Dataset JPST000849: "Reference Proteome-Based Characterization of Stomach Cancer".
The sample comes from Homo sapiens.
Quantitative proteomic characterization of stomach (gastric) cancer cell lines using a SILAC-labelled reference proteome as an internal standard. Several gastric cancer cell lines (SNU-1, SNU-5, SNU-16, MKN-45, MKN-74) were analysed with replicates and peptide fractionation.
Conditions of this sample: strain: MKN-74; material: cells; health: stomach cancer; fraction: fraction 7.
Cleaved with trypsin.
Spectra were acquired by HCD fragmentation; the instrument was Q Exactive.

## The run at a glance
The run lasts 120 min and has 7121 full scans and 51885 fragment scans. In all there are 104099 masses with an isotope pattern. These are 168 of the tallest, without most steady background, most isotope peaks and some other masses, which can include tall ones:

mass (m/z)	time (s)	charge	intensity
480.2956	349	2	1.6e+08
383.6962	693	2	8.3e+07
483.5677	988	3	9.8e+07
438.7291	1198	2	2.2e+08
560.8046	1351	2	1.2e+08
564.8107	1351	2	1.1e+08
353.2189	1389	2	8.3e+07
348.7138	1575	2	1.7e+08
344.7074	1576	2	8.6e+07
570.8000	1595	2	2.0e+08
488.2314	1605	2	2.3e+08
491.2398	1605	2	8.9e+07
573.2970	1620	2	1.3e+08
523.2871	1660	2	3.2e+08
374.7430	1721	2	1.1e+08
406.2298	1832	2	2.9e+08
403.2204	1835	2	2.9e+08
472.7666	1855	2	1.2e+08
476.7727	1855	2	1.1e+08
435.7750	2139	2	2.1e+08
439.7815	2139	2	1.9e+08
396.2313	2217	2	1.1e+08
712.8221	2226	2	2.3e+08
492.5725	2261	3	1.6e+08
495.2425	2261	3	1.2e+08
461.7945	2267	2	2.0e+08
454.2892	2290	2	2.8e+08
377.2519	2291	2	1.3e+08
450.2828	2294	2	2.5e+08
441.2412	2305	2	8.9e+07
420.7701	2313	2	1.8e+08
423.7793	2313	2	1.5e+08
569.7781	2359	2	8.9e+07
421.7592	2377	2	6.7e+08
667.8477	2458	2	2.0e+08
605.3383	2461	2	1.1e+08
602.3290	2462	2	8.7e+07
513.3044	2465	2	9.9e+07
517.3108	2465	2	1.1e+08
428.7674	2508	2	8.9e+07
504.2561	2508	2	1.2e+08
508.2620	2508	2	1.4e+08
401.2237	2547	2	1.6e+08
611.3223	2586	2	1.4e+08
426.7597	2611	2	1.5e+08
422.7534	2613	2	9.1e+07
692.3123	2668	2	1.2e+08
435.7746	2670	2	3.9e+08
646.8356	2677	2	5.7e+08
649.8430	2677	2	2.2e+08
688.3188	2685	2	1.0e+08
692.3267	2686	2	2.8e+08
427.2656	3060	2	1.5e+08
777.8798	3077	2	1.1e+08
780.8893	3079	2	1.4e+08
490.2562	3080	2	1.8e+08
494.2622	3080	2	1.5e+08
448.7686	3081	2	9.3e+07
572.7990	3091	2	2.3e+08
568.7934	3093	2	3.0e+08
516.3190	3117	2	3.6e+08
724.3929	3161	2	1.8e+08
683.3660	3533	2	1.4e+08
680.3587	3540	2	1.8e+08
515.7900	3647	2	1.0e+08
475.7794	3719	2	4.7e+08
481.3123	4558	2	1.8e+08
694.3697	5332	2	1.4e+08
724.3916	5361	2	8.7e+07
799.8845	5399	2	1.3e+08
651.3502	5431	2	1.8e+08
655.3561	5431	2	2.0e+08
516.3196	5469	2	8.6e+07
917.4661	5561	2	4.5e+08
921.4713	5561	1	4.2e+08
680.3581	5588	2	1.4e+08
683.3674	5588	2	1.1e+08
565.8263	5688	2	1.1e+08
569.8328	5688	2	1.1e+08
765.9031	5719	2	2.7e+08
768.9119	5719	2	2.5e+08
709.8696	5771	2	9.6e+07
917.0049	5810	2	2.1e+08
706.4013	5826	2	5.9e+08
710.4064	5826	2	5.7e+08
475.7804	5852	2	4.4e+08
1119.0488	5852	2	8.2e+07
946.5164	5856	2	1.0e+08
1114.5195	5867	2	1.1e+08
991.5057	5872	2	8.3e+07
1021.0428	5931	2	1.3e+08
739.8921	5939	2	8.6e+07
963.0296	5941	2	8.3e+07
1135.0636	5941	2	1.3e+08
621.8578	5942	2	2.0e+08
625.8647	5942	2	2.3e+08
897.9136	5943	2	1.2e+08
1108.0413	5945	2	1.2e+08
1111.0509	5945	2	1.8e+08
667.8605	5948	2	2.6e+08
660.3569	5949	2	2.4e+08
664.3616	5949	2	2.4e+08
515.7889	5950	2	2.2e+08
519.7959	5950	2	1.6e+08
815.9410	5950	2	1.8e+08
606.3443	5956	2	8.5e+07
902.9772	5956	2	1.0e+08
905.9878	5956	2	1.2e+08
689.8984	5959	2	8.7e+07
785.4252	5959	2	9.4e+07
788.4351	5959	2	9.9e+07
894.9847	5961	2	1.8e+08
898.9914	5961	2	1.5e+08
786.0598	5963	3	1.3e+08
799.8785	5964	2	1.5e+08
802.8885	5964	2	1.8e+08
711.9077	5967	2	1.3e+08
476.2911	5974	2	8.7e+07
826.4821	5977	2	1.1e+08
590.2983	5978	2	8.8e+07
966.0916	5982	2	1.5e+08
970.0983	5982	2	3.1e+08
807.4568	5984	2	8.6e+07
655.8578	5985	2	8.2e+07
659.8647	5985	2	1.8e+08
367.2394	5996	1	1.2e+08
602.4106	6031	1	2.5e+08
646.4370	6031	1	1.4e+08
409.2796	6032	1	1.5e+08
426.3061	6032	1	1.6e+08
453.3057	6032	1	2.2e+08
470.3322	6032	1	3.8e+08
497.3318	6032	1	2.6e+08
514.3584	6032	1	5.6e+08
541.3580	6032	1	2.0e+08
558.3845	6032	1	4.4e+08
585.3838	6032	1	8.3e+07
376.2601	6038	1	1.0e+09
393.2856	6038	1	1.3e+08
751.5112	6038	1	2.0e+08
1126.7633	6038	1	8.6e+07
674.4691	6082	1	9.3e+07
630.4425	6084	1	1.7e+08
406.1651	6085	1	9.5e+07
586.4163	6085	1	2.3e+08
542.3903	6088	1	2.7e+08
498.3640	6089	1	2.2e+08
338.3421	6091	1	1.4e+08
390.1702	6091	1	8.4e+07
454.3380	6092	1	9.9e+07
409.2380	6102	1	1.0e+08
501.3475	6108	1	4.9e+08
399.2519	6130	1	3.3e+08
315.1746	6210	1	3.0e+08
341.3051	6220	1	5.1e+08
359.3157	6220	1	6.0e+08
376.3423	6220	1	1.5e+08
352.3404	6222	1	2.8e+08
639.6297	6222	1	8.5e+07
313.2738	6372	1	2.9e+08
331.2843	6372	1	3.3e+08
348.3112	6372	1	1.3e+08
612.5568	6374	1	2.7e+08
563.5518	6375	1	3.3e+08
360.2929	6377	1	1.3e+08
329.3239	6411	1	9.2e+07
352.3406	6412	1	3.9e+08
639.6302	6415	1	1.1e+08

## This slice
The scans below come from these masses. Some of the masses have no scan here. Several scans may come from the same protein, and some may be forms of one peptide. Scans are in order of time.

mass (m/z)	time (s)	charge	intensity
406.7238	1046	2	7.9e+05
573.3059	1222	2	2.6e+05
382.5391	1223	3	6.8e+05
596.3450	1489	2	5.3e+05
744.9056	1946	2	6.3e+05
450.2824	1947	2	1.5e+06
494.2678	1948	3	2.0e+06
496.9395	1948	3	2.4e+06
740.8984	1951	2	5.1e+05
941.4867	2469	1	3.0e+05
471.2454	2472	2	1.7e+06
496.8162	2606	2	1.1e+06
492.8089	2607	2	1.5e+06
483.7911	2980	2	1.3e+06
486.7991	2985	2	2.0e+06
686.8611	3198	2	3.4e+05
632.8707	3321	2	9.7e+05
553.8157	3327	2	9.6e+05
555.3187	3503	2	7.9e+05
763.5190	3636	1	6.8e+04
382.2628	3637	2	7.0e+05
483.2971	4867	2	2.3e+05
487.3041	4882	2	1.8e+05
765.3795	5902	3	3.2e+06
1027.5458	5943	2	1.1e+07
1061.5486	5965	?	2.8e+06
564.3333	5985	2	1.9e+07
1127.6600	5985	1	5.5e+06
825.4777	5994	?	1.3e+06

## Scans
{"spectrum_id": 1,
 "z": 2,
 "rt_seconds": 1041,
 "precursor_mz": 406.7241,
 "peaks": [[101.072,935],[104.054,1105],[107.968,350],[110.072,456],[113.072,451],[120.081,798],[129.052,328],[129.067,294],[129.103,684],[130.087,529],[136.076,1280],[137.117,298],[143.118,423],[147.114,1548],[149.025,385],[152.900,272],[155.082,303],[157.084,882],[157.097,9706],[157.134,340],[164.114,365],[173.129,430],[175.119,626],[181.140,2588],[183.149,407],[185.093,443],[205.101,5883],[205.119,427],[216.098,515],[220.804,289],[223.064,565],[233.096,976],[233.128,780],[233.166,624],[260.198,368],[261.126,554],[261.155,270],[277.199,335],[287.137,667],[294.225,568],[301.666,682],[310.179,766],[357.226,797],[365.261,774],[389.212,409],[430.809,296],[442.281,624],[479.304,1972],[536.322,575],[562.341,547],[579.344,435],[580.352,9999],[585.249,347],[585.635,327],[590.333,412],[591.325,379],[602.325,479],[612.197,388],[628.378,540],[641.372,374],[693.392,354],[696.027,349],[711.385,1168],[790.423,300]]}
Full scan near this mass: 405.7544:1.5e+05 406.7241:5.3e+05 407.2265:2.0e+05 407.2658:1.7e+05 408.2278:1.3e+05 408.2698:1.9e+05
Peak assignments: 181.14 y1 +R(+6); 294.23 y2 +L; 365.26 y3 +A; 479.30 y4 +N; 580.35 y5 +T; 233.10 b2 +TM; 164.11 y1-NH3; 277.20 y2-NH3; 562.34 y5-H2O; 205.10 a2; 216.10 internal TN; 287.14 internal TNA; 104.05 immonium M
First choice: TMTNALR(+6)
Match probability: 0.99

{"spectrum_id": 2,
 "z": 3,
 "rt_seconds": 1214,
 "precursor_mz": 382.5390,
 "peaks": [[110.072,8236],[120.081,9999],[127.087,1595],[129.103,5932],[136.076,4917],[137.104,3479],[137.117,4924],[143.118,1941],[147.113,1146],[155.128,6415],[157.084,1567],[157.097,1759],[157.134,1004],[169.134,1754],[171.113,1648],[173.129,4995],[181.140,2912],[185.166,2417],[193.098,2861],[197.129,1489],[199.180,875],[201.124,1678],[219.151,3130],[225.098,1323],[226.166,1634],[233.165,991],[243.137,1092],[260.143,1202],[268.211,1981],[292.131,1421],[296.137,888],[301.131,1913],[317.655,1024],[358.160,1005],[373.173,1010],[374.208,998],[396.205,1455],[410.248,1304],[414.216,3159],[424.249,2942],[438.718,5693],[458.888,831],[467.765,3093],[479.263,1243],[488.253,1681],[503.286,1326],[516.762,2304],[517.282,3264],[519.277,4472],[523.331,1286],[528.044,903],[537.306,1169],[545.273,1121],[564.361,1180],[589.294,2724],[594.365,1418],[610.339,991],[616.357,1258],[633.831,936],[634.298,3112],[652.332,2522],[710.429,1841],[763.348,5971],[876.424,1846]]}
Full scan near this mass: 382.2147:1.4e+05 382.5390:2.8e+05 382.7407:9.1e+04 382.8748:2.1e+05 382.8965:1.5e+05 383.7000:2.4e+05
Peak assignments: 181.14 y1 +R(+6); 519.28 y4 +HSN; 260.14 y4++; 634.30 y5 +D; 317.66 y5++; 763.35 y6 +E; 876.42 y7 +I; 438.72 y7++; 488.25 y8++ +V; 516.76 y9++ +G; 171.11 b2 +LG; 373.17 y6-H2O++; 143.12 a2; 358.16 internal IED; 110.07 immonium H
First choice: LGVIEDHSNR(+6)
Match probability: 0.99

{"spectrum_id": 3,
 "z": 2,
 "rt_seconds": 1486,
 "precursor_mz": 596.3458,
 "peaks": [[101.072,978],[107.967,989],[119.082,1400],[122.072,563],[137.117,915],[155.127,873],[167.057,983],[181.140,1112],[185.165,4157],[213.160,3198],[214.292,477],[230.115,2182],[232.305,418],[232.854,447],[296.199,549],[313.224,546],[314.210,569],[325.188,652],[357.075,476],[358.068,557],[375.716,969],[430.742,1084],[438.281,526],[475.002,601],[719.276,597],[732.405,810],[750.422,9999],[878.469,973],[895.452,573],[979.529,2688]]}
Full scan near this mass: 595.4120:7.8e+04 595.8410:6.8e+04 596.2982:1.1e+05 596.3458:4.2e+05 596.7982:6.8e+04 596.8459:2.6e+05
Peak assignments: 181.14 y1 +R(+6); 438.28 y4 +SAV; 750.42 y7 +PSQ; 375.72 y7++; 979.53 y9 +TQ; 213.16 b2 +VL; 314.21 b3 +T; 732.41 y7-H2O; 430.74 y8-H2O++; 296.20 b3-H2O; 895.45 b9-NH3; 185.17 a2; 230.12 internal TQ; 101.07 immonium Q
First choice: VLTQPSQSAVR(+6)
Match probability: 0.99

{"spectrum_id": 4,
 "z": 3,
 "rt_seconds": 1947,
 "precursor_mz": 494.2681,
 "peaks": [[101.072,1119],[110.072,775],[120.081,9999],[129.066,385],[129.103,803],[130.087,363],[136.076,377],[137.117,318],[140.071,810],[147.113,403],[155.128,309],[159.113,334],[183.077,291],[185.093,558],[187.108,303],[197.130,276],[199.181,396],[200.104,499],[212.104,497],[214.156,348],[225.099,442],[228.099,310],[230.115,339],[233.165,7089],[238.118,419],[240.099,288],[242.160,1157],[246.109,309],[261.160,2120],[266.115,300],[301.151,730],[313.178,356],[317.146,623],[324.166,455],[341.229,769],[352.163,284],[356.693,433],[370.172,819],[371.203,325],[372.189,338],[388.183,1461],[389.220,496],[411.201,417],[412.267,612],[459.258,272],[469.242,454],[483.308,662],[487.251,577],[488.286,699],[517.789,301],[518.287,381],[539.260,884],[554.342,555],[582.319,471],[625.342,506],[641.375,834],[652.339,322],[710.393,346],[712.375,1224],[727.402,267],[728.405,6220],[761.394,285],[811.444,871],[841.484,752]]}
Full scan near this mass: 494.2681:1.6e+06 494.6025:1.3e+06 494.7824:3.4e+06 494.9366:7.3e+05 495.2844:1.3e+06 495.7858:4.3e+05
Peak assignments: 147.11 y1 +K; 261.16 y2 +N; 389.22 y3 +Q; 488.29 y4 +V; 625.34 y5 +H; 313.18 y5++; 712.38 y6 +S; 356.69 y6++; 811.44 y7 +V; 230.12 b2 +QT; 301.15 b3 +A; 129.10 y1-H2O; 130.09 y1-NH3; 371.20 y3-H2O; 372.19 y3-NH3; 517.79 y9-H2O++; 518.29 y9-NH3++; 582.32 y10-NH3++; 212.10 b2-H2O; 411.20 b4-H2O; 539.26 b5-H2O; 652.34 b6-H2O; 101.07 a1; 324.17 internal VSH; 110.07 immonium H
First choice: QTAQQIVSHVQNK
Match probability: 0.99

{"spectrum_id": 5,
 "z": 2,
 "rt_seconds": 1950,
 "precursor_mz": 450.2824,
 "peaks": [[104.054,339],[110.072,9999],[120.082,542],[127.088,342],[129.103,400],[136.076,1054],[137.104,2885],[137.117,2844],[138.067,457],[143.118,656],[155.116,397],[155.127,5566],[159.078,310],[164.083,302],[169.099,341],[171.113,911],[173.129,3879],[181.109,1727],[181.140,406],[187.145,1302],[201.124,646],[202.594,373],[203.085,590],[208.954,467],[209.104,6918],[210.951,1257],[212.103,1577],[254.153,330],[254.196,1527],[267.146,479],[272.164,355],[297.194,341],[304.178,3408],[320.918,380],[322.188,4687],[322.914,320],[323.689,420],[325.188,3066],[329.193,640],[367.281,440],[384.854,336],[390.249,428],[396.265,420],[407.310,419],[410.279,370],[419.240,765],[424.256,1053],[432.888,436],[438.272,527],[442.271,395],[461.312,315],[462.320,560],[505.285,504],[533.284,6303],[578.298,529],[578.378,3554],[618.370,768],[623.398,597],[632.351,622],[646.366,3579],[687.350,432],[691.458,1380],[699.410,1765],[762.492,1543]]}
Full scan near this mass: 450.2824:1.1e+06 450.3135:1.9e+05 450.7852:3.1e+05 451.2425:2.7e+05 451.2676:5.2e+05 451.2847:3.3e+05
Peak assignments: 155.13 y1 +K(+8); 254.20 y2 +V; 367.28 y3 +L; 578.38 y5 +PN; 691.46 y6 +I; 762.49 y7 +A; 209.10 b2 +HA; 322.19 b3 +I; 419.24 b4 +P; 533.28 b5 +N; 267.15 b5++; 646.37 b6 +L; 323.69 b6++; 137.12 y1-H2O; 304.18 b3-H2O; 181.11 a2; 618.37 a6; 212.10 internal PN; 325.19 internal IPN; 424.26 internal PNLV; 438.27 internal IPNL; 110.07 immonium H
First choice: HAIPNLVK(+8)
Match probability: 0.99

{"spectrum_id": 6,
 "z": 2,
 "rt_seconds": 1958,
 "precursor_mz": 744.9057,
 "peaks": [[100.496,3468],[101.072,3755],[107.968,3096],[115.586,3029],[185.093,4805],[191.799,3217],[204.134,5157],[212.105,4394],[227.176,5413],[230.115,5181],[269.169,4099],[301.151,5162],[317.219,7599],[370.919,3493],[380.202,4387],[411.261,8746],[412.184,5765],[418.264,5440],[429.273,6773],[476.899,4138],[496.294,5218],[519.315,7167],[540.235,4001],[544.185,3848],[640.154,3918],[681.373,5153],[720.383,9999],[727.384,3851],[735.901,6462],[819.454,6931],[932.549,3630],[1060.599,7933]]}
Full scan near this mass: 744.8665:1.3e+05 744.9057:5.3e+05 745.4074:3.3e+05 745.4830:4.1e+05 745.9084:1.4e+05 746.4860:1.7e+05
Relative to scan 4, the neutral mass is about 8.01 Da heavier. The peaks in common include scan 4's b2 and b3. Shifted by that mass: that scan's y2 to 269.17, y4 to 496.29, y6 to 720.38, y7 to 819.45.
Peak assignments: 269.17 y2 +NK(+8); 496.29 y4 +VQ; 720.38 y6 +SH; 819.45 y7 +V; 932.55 y8 +I; 1060.60 y9 +Q; 230.12 b2 +QT; 301.15 b3 +A; 380.20 y3-NH3; 212.11 b2-H2O; 412.18 b4-NH3; 540.24 b5-NH3; 101.07 a1; 735.90 precursor-H2O++
First choice: QTAQQIVSHVQNK(+8)
Match probability: 0.99

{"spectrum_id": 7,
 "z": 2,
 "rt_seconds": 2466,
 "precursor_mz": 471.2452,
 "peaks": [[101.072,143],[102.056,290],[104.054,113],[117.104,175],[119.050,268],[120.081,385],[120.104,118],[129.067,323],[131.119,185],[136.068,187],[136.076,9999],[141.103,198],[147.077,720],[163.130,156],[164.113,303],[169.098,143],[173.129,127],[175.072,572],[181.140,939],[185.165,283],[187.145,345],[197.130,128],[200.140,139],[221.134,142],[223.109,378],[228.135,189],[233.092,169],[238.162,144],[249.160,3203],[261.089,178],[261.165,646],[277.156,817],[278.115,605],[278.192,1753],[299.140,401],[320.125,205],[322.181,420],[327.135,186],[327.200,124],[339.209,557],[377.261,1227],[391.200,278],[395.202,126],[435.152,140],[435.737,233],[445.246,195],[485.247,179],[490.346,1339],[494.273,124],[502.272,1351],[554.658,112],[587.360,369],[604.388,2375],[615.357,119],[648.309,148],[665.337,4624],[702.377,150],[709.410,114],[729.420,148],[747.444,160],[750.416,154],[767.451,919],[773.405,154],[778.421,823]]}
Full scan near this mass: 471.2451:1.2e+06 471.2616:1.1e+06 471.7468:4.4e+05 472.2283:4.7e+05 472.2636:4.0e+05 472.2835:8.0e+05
Peak assignments: 181.14 y1 +R(+6); 238.16 y2 +G; 339.21 y3 +T; 502.27 y4 +Y; 665.34 y5 +Y; 778.42 y6 +L; 277.16 b2 +YL; 163.13 y1-H2O; 164.11 y1-NH3; 221.13 y2-NH3; 322.18 y3-NH3; 485.25 y4-NH3; 648.31 y5-NH3; 249.16 a2; 299.14 internal YY-CO; 327.14 internal YY; 136.08 immonium Y
First choice: YLYYTGR(+6)
Match probability: 0.99

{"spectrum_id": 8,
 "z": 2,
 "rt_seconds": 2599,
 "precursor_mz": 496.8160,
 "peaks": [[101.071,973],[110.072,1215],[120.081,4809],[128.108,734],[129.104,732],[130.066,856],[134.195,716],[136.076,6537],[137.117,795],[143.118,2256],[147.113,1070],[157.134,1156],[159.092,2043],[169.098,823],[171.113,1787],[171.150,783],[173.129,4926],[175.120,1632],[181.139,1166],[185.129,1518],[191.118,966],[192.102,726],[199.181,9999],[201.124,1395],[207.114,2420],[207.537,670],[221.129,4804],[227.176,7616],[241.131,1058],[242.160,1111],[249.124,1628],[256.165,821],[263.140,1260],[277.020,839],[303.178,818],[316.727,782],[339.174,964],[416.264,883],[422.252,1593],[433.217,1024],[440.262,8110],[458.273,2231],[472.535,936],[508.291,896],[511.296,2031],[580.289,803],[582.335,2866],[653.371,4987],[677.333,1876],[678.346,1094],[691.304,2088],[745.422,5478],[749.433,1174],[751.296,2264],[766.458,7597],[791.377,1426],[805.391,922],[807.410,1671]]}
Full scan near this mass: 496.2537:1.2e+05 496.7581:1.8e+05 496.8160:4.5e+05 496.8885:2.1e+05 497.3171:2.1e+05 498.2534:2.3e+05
Peak assignments: 242.16 y2 +SK(+8); 440.26 y4 +PT; 511.30 y5 +A; 582.34 y6 +A; 653.37 y7 +A; 766.46 y8 +L; 227.18 b2 +IL; 137.12 y1-H2O; 422.25 y4-H2O; 749.43 y8-NH3; 199.18 a2; 256.17 internal LAA
First choice: ILLAAAPTSK(+8)
Match probability: 0.99

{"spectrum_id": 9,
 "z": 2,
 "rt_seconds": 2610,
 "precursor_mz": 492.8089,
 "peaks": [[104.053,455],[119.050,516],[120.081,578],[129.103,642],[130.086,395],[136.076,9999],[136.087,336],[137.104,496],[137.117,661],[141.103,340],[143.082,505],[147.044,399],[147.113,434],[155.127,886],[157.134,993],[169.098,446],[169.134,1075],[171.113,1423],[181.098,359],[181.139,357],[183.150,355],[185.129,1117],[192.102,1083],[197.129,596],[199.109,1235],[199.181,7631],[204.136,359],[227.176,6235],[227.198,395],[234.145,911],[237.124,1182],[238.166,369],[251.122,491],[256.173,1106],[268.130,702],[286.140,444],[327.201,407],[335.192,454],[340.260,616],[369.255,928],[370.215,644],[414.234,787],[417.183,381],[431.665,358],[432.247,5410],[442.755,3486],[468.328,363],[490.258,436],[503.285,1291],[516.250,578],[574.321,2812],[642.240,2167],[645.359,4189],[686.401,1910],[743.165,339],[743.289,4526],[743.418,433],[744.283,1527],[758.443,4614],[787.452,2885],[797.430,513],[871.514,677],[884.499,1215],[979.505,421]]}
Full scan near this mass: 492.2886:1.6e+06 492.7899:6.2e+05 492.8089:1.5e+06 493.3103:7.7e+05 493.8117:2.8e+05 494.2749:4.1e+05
Relative to scan 8, this peptide measures about 8.01 Da lighter. Recurring here: scan 8's b2. Moved by the same mass: scan 8's y2 to 234.15, y4 to 432.25, y5 to 503.29, y6 to 574.32, y7 to 645.36.
Peak assignments: 147.11 y1 +K; 234.15 y2 +S; 335.19 y3 +T; 432.25 y4 +P; 503.29 y5 +A; 574.32 y6 +A; 645.36 y7 +A; 758.44 y8 +L; 227.18 b2 +IL; 340.26 b3 +L; 129.10 y1-H2O; 130.09 y1-NH3; 414.23 y4-H2O; 199.18 a2; 141.10 internal AP-CO; 143.08 internal AA; 157.13 internal LA-CO; 169.10 internal AP; 171.11 internal PT-CO; 181.10 internal PT-H2O; 185.13 internal LA; 199.11 internal PT; 268.13 internal PTS-H2O; 286.14 internal PTS; 327.20 internal LAAA
First choice: ILLAAAPTSK
Match probability: 0.99

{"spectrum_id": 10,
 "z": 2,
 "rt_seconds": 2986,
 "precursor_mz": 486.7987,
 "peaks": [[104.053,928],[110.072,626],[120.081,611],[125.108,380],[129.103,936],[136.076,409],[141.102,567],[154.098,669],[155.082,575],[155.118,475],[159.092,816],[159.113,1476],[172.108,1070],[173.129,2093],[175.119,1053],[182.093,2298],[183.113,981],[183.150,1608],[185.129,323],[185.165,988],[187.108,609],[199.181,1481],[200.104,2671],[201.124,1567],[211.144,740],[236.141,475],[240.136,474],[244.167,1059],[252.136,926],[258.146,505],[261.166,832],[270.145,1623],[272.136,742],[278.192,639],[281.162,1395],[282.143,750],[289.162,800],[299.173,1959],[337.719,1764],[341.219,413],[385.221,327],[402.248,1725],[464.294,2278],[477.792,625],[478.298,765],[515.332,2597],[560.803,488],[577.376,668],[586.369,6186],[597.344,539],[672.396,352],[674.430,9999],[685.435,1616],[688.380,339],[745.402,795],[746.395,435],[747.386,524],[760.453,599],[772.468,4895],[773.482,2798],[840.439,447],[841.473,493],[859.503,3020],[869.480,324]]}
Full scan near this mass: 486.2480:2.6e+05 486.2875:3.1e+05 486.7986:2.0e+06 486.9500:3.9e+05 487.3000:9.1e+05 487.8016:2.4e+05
Peak assignments: 278.19 y2 +PR(+6); 464.29 y4 +SV; 577.38 y5 +I; 674.43 y6 +P; 337.72 y6++; 200.10 b2 +QA; 299.17 b3 +V; 261.17 y2-NH3; 182.09 b2-H2O; 281.16 b3-H2O; 282.14 b3-NH3; 172.11 a2; 477.79 precursor-H2O++
First choice: QAVPISVPR(+6)
Match probability: 0.90

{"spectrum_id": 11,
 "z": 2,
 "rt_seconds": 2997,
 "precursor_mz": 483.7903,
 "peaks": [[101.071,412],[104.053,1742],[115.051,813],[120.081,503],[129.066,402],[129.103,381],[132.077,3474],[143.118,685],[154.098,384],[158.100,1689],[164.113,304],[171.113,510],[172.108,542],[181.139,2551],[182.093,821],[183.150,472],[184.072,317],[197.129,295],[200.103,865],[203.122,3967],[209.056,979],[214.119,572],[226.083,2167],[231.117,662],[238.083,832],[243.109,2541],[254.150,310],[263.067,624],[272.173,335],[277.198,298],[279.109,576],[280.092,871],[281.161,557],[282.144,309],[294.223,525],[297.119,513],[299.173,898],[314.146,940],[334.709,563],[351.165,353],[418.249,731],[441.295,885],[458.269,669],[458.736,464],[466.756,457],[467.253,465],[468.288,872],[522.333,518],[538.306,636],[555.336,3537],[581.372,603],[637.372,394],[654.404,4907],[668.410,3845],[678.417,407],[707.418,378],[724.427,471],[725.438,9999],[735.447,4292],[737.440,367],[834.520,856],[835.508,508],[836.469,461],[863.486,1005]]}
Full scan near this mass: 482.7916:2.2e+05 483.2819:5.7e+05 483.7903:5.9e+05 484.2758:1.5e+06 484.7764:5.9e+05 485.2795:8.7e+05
Compared with scan 10, the neutral mass is about 6.02 Da lighter. The peaks in common include scan 10's b2 and b3. Shifted by that mass, divided by the ion's charge: that scan's y2 to 272.17, y4 to 458.27, y6 to 668.41, y6++ to 334.71.
Peak assignments: 272.17 y2 +PR; 458.27 y4 +SV; 668.41 y6 +PI; 334.71 y6++; 200.10 b2 +QA; 299.17 b3 +V; 182.09 b2-H2O; 281.16 b3-H2O; 282.14 b3-NH3; 101.07 a1; 172.11 a2
First choice: QAVPISVPR
Match probability: 0.90

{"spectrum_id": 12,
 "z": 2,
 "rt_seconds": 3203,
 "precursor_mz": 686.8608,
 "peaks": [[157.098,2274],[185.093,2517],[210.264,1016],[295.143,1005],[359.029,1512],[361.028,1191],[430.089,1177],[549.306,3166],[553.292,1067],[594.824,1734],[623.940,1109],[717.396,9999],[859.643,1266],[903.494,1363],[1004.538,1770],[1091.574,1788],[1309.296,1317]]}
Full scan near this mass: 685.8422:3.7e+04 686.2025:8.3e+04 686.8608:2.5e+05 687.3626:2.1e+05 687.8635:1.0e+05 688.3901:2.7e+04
Peak assignments: 549.31 y5; 717.40 y7 +PA; 903.49 y9 +SV; 1004.54 y10 +T; 1091.57 y11 +S; 594.82 y12++ +P; 185.09 b2 +PS; 157.10 a2
First choice: PSPSTSVPAPASFK
Match probability: 0.90

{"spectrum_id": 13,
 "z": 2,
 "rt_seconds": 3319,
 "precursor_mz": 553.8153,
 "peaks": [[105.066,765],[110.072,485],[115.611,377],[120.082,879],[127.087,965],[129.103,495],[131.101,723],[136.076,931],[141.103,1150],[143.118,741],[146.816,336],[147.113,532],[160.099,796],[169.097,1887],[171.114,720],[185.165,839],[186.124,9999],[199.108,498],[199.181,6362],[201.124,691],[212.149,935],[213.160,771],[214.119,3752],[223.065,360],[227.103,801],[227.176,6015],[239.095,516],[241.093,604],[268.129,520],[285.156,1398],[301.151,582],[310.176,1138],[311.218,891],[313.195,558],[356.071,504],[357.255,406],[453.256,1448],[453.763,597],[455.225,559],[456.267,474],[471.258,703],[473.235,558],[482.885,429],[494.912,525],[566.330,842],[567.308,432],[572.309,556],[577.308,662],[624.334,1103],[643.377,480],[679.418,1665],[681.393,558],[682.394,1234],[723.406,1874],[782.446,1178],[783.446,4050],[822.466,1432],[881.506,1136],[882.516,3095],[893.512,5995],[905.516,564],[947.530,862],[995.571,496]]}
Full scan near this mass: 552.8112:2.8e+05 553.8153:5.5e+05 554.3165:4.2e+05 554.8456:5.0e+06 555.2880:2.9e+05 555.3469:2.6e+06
Peak assignments: 147.11 y1 +K; 310.18 y2 +Y; 624.33 y5 +NSL; 723.41 y6 +V; 822.47 y7 +V; 893.51 y8 +A; 214.12 b2 +NV; 285.16 b3 +A; 129.10 y1-H2O; 268.13 b3-NH3; 186.12 a2; 301.15 internal VNS; 136.08 immonium Y
First choice: NVAVVNSLYK
Match probability: 0.99

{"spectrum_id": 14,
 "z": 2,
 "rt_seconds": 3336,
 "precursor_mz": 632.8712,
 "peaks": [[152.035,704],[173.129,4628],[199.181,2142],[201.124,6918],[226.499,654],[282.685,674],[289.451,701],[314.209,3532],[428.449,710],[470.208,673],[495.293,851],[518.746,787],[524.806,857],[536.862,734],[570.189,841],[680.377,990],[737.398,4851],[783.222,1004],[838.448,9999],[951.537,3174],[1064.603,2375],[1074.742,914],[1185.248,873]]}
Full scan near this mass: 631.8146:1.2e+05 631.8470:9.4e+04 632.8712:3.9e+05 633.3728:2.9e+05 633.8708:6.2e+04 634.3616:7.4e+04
Peak assignments: 495.29 y5; 680.38 y7 +AN; 737.40 y8 +G; 838.45 y9 +T; 951.54 y10 +I; 1064.60 y11 +L; 201.12 b2 +TV; 314.21 b3 +L; 173.13 a2
First choice: TVLITGANSGLGR(+6)
Match probability: 0.99

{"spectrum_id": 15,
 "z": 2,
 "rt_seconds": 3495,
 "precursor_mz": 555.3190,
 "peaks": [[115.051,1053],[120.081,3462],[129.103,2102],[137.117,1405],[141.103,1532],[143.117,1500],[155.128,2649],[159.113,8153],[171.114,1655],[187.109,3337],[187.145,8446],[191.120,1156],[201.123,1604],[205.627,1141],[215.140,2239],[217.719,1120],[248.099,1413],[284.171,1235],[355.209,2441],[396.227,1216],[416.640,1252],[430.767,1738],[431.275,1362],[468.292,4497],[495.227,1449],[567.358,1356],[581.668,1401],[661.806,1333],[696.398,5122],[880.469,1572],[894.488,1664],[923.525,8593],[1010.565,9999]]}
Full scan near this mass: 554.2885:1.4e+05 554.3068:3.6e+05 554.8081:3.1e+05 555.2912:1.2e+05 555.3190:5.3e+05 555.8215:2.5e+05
Peak assignments: 155.13 y1 +K(+8); 284.17 y2 +E; 355.21 y3 +A; 468.29 y4 +L; 567.36 y5 +V; 696.40 y6 +E; 923.53 y9 +GGL; 1010.57 y10 +S; 187.11 b2 +VS; 137.12 y1-H2O; 396.23 b5-H2O; 159.11 a2; 115.05 internal GG; 143.12 internal GL-CO; 171.11 internal GL
First choice: VSGGLEVLAEK(+8)
Match probability: 0.99

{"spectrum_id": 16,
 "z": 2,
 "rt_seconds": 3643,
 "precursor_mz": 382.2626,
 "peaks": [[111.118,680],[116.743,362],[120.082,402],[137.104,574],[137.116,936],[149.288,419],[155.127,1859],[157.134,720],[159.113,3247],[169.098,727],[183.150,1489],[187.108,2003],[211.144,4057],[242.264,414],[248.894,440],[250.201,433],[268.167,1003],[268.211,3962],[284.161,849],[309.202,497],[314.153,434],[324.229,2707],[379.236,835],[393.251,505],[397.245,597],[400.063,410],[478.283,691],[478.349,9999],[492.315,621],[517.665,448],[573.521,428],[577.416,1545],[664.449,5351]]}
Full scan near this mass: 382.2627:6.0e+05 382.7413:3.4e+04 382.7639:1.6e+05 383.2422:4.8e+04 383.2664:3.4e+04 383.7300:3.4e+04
Peak assignments: 155.13 y1 +K(+8); 268.21 y2 +L; 478.35 y4 +PL; 577.42 y5 +V; 664.45 y6 +S; 187.11 b2 +VS; 137.12 y1-H2O; 250.20 y2-H2O; 169.10 b2-H2O; 268.17 b3-H2O; 159.11 a2; 183.15 internal PL-CO; 211.14 internal PL; 284.16 internal SVP; 324.23 internal PLL; 397.25 internal SVPL
First choice: VSVPLLK(+8)
Match probability: 0.99

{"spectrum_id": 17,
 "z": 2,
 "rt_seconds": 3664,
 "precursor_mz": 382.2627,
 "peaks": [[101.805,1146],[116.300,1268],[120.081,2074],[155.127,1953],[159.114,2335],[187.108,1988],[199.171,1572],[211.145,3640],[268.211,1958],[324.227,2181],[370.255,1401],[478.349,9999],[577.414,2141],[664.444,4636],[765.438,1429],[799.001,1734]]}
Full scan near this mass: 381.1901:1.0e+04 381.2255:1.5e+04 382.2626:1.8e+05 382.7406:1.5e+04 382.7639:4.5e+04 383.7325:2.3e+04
Same precursor as scan 16 and at about the same time. Shared peaks include scan 16's b2, y1, y2, y4, y5 and y6.
Peak assignments: 155.13 y1 +K(+8); 268.21 y2 +L; 478.35 y4 +PL; 577.41 y5 +V; 664.44 y6 +S; 187.11 b2 +VS; 159.11 a2; 211.15 internal PL; 324.23 internal PLL
First choice: VSVPLLK(+8)
Match probability: 0.99

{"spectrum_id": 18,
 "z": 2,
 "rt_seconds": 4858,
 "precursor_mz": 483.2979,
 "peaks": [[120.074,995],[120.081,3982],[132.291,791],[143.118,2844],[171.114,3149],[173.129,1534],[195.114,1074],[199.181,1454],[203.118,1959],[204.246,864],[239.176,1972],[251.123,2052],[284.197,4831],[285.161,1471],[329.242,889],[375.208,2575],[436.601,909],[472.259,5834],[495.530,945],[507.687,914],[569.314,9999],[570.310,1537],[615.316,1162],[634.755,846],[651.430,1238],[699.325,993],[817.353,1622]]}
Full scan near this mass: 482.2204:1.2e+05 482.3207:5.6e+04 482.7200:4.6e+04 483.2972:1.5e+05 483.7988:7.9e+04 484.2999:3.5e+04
Peak assignments: 375.21 y3 +PMK; 472.26 y4 +P; 569.31 y5 +P; 285.16 y5++; 171.11 b2 +GL; 284.20 b3 +L; 143.12 a2; 195.11 internal PP
First choice: GLLLPPPMK
Match probability: 0.99

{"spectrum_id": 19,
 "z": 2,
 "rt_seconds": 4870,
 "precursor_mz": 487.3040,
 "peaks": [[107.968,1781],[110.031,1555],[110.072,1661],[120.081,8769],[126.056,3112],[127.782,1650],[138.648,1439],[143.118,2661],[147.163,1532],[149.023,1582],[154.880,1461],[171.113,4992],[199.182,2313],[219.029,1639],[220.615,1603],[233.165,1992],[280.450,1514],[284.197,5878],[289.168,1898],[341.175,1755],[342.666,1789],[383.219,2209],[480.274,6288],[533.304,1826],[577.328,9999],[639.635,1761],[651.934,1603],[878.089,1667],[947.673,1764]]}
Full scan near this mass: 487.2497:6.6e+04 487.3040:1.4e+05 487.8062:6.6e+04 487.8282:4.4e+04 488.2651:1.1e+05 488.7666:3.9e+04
Compared with scan 18, this peptide measures about 8.01 Da heavier. Shared peaks include that scan's b2 and b3. Moved by the same mass, divided by the ion's charge: that scan's y3 to 383.22, y4 to 480.27, y5 to 577.33, y5++ to 289.17.
Peak assignments: 383.22 y3 +PMK(+8); 480.27 y4 +P; 577.33 y5 +P; 289.17 y5++; 171.11 b2 +GL; 284.20 b3 +L; 143.12 a2
First choice: GLLLPPPMK(+8)
Match probability: 0.99

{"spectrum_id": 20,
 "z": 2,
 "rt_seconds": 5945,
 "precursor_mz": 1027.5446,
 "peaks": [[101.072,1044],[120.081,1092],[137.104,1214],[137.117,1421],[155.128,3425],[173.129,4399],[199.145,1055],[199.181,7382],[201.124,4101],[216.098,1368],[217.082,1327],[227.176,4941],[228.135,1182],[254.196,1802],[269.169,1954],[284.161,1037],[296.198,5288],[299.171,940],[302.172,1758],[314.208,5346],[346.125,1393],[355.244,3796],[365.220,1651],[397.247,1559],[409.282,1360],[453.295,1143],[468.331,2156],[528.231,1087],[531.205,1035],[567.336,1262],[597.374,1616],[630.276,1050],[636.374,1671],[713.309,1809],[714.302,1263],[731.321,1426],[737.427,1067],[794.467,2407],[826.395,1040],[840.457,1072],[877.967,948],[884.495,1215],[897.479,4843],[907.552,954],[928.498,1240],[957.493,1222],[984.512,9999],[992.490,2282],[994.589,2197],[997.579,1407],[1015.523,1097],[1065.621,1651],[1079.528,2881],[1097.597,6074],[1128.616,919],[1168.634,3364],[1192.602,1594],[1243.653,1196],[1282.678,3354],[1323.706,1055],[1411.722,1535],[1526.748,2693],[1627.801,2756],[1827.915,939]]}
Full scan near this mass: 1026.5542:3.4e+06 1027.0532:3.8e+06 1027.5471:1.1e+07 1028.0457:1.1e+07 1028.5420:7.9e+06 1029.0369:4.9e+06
Peak assignments: 155.13 y1 +K(+8); 254.20 y2 +V; 355.24 y3 +T; 468.33 y4 +L; 597.37 y5 +E; 840.46 y7 +NE; 897.48 y8 +G; 984.51 y9 +S; 1097.60 y10 +L; 1168.63 y11 +A; 1282.68 y12 +N; 1411.72 y13 +E; 1526.75 y14 +D; 1627.80 y15 +T; 1827.92 y17 +SL; 227.18 b2 +LI; 314.21 b3 +S; 957.49 b9; 137.12 y1-H2O; 296.20 b3-H2O; 409.28 b4-H2O; 199.18 a2; 173.13 internal IS-CO; 201.12 internal IS; 217.08 internal TD; 284.16 internal SLT-H2O; 299.17 internal NAL; 302.17 internal SLT; 346.13 internal TDE
First choice: LISLTDENALSGNEELTVK(+8)
Match probability: 0.99

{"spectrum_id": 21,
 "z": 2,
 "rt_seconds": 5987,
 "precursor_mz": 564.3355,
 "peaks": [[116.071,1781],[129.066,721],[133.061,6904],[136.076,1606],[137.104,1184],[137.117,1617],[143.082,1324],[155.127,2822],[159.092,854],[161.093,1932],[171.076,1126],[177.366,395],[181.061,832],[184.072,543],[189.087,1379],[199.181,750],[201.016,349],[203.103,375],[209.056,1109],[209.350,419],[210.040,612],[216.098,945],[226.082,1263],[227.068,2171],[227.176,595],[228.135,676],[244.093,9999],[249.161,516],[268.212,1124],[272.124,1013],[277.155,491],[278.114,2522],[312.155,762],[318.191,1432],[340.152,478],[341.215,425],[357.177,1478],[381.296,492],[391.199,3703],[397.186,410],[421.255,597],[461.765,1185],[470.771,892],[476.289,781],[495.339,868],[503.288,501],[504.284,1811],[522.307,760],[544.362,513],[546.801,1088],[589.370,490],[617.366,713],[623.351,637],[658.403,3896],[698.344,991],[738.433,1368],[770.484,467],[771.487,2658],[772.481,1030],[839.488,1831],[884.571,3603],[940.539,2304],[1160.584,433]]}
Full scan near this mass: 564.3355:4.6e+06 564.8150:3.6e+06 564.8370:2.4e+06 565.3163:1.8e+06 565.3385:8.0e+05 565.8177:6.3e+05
Peak assignments: 155.13 y1 +K(+8); 268.21 y2 +L; 381.30 y3 +L; 495.34 y4 +N; 658.40 y5 +Y; 771.49 y6 +I; 884.57 y7 +L; 244.09 b2 +DQ; 357.18 b3 +L; 137.12 y1-H2O; 226.08 b2-H2O; 227.07 b2-NH3; 340.15 b3-NH3; 216.10 a2; 391.20 internal IYN; 504.28 internal LIYN; 136.08 immonium Y
First choice: DQLIYNLLK(+8)
Match probability: 0.90

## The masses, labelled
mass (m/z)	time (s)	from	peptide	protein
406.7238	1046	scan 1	TMTNALR(+6)	PSMD3
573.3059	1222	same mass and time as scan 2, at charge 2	LGVIEDHSNR(+6)	HSP90B1 (or a close relative)
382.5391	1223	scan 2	LGVIEDHSNR(+6)	HSP90B1 (or a close relative)
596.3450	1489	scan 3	VLTQPSQSAVR(+6)	COG5
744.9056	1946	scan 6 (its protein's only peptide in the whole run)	QTAQQIVSHVQNK(+8)	FAM120A (rests on one peptide)
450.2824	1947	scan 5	HAIPNLVK(+8)	CTNND1
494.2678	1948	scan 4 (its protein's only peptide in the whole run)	QTAQQIVSHVQNK	FAM120A (rests on one peptide)
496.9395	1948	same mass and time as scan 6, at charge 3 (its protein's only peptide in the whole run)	QTAQQIVSHVQNK(+8)	FAM120A (rests on one peptide)
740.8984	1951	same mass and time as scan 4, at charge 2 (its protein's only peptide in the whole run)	QTAQQIVSHVQNK	FAM120A (rests on one peptide)
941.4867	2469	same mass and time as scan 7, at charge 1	YLYYTGR(+6)	PSMD3
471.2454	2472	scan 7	YLYYTGR(+6)	PSMD3
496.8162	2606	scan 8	ILLAAAPTSK(+8)	STRIP1 (or a close relative)
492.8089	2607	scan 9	ILLAAAPTSK	STRIP1 (or a close relative)
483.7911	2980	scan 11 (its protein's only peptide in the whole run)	QAVPISVPR	SNX27 (rests on one peptide)
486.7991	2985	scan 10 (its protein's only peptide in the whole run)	QAVPISVPR(+6)	SNX27 (rests on one peptide)
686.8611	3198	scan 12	PSPSTSVPAPASFK	RANBP2
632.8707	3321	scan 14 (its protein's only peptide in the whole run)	TVLITGANSGLGR(+6)	RDH14 (rests on one peptide)
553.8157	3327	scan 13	NVAVVNSLYK	COG5
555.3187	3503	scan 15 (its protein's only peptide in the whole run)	VSGGLEVLAEK(+8)	ANP32A (or a close relative) (rests on one peptide)
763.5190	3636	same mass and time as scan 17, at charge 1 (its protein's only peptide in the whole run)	VSVPLLK(+8)	TBCD (rests on one peptide)
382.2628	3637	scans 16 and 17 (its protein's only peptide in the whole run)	VSVPLLK(+8)	TBCD (rests on one peptide)
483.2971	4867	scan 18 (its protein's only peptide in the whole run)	GLLLPPPMK	EIF5B (rests on one peptide)
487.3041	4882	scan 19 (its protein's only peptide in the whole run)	GLLLPPPMK(+8)	EIF5B (rests on one peptide)
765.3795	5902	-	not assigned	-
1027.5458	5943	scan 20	LISLTDENALSGNEELTVK(+8)	HSP90B1
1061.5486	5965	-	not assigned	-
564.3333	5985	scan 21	DQLIYNLLK(+8)	LDHA
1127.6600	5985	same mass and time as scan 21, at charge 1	DQLIYNLLK(+8)	LDHA
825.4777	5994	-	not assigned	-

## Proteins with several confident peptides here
- Scans 1 and 7: 2 peptides of 26S proteasome non-ATPase regulatory subunit 3 (PSMD3, O43242). These scans cover residues 288-294 and 308-314 of its 534 residues.
- Scans 2 and 20: 2 peptides of Endoplasmin (HSP90B1, P14625). These scans cover residues 117-135 and 494-503 of its 803 residues. 1 of the peptides could also come from a close relative.
- Scans 3 and 13: 2 peptides of Conserved oligomeric Golgi complex subunit 5 (COG5, Q9UP83). These scans cover residues 299-309 and 577-586 of its 860 residues.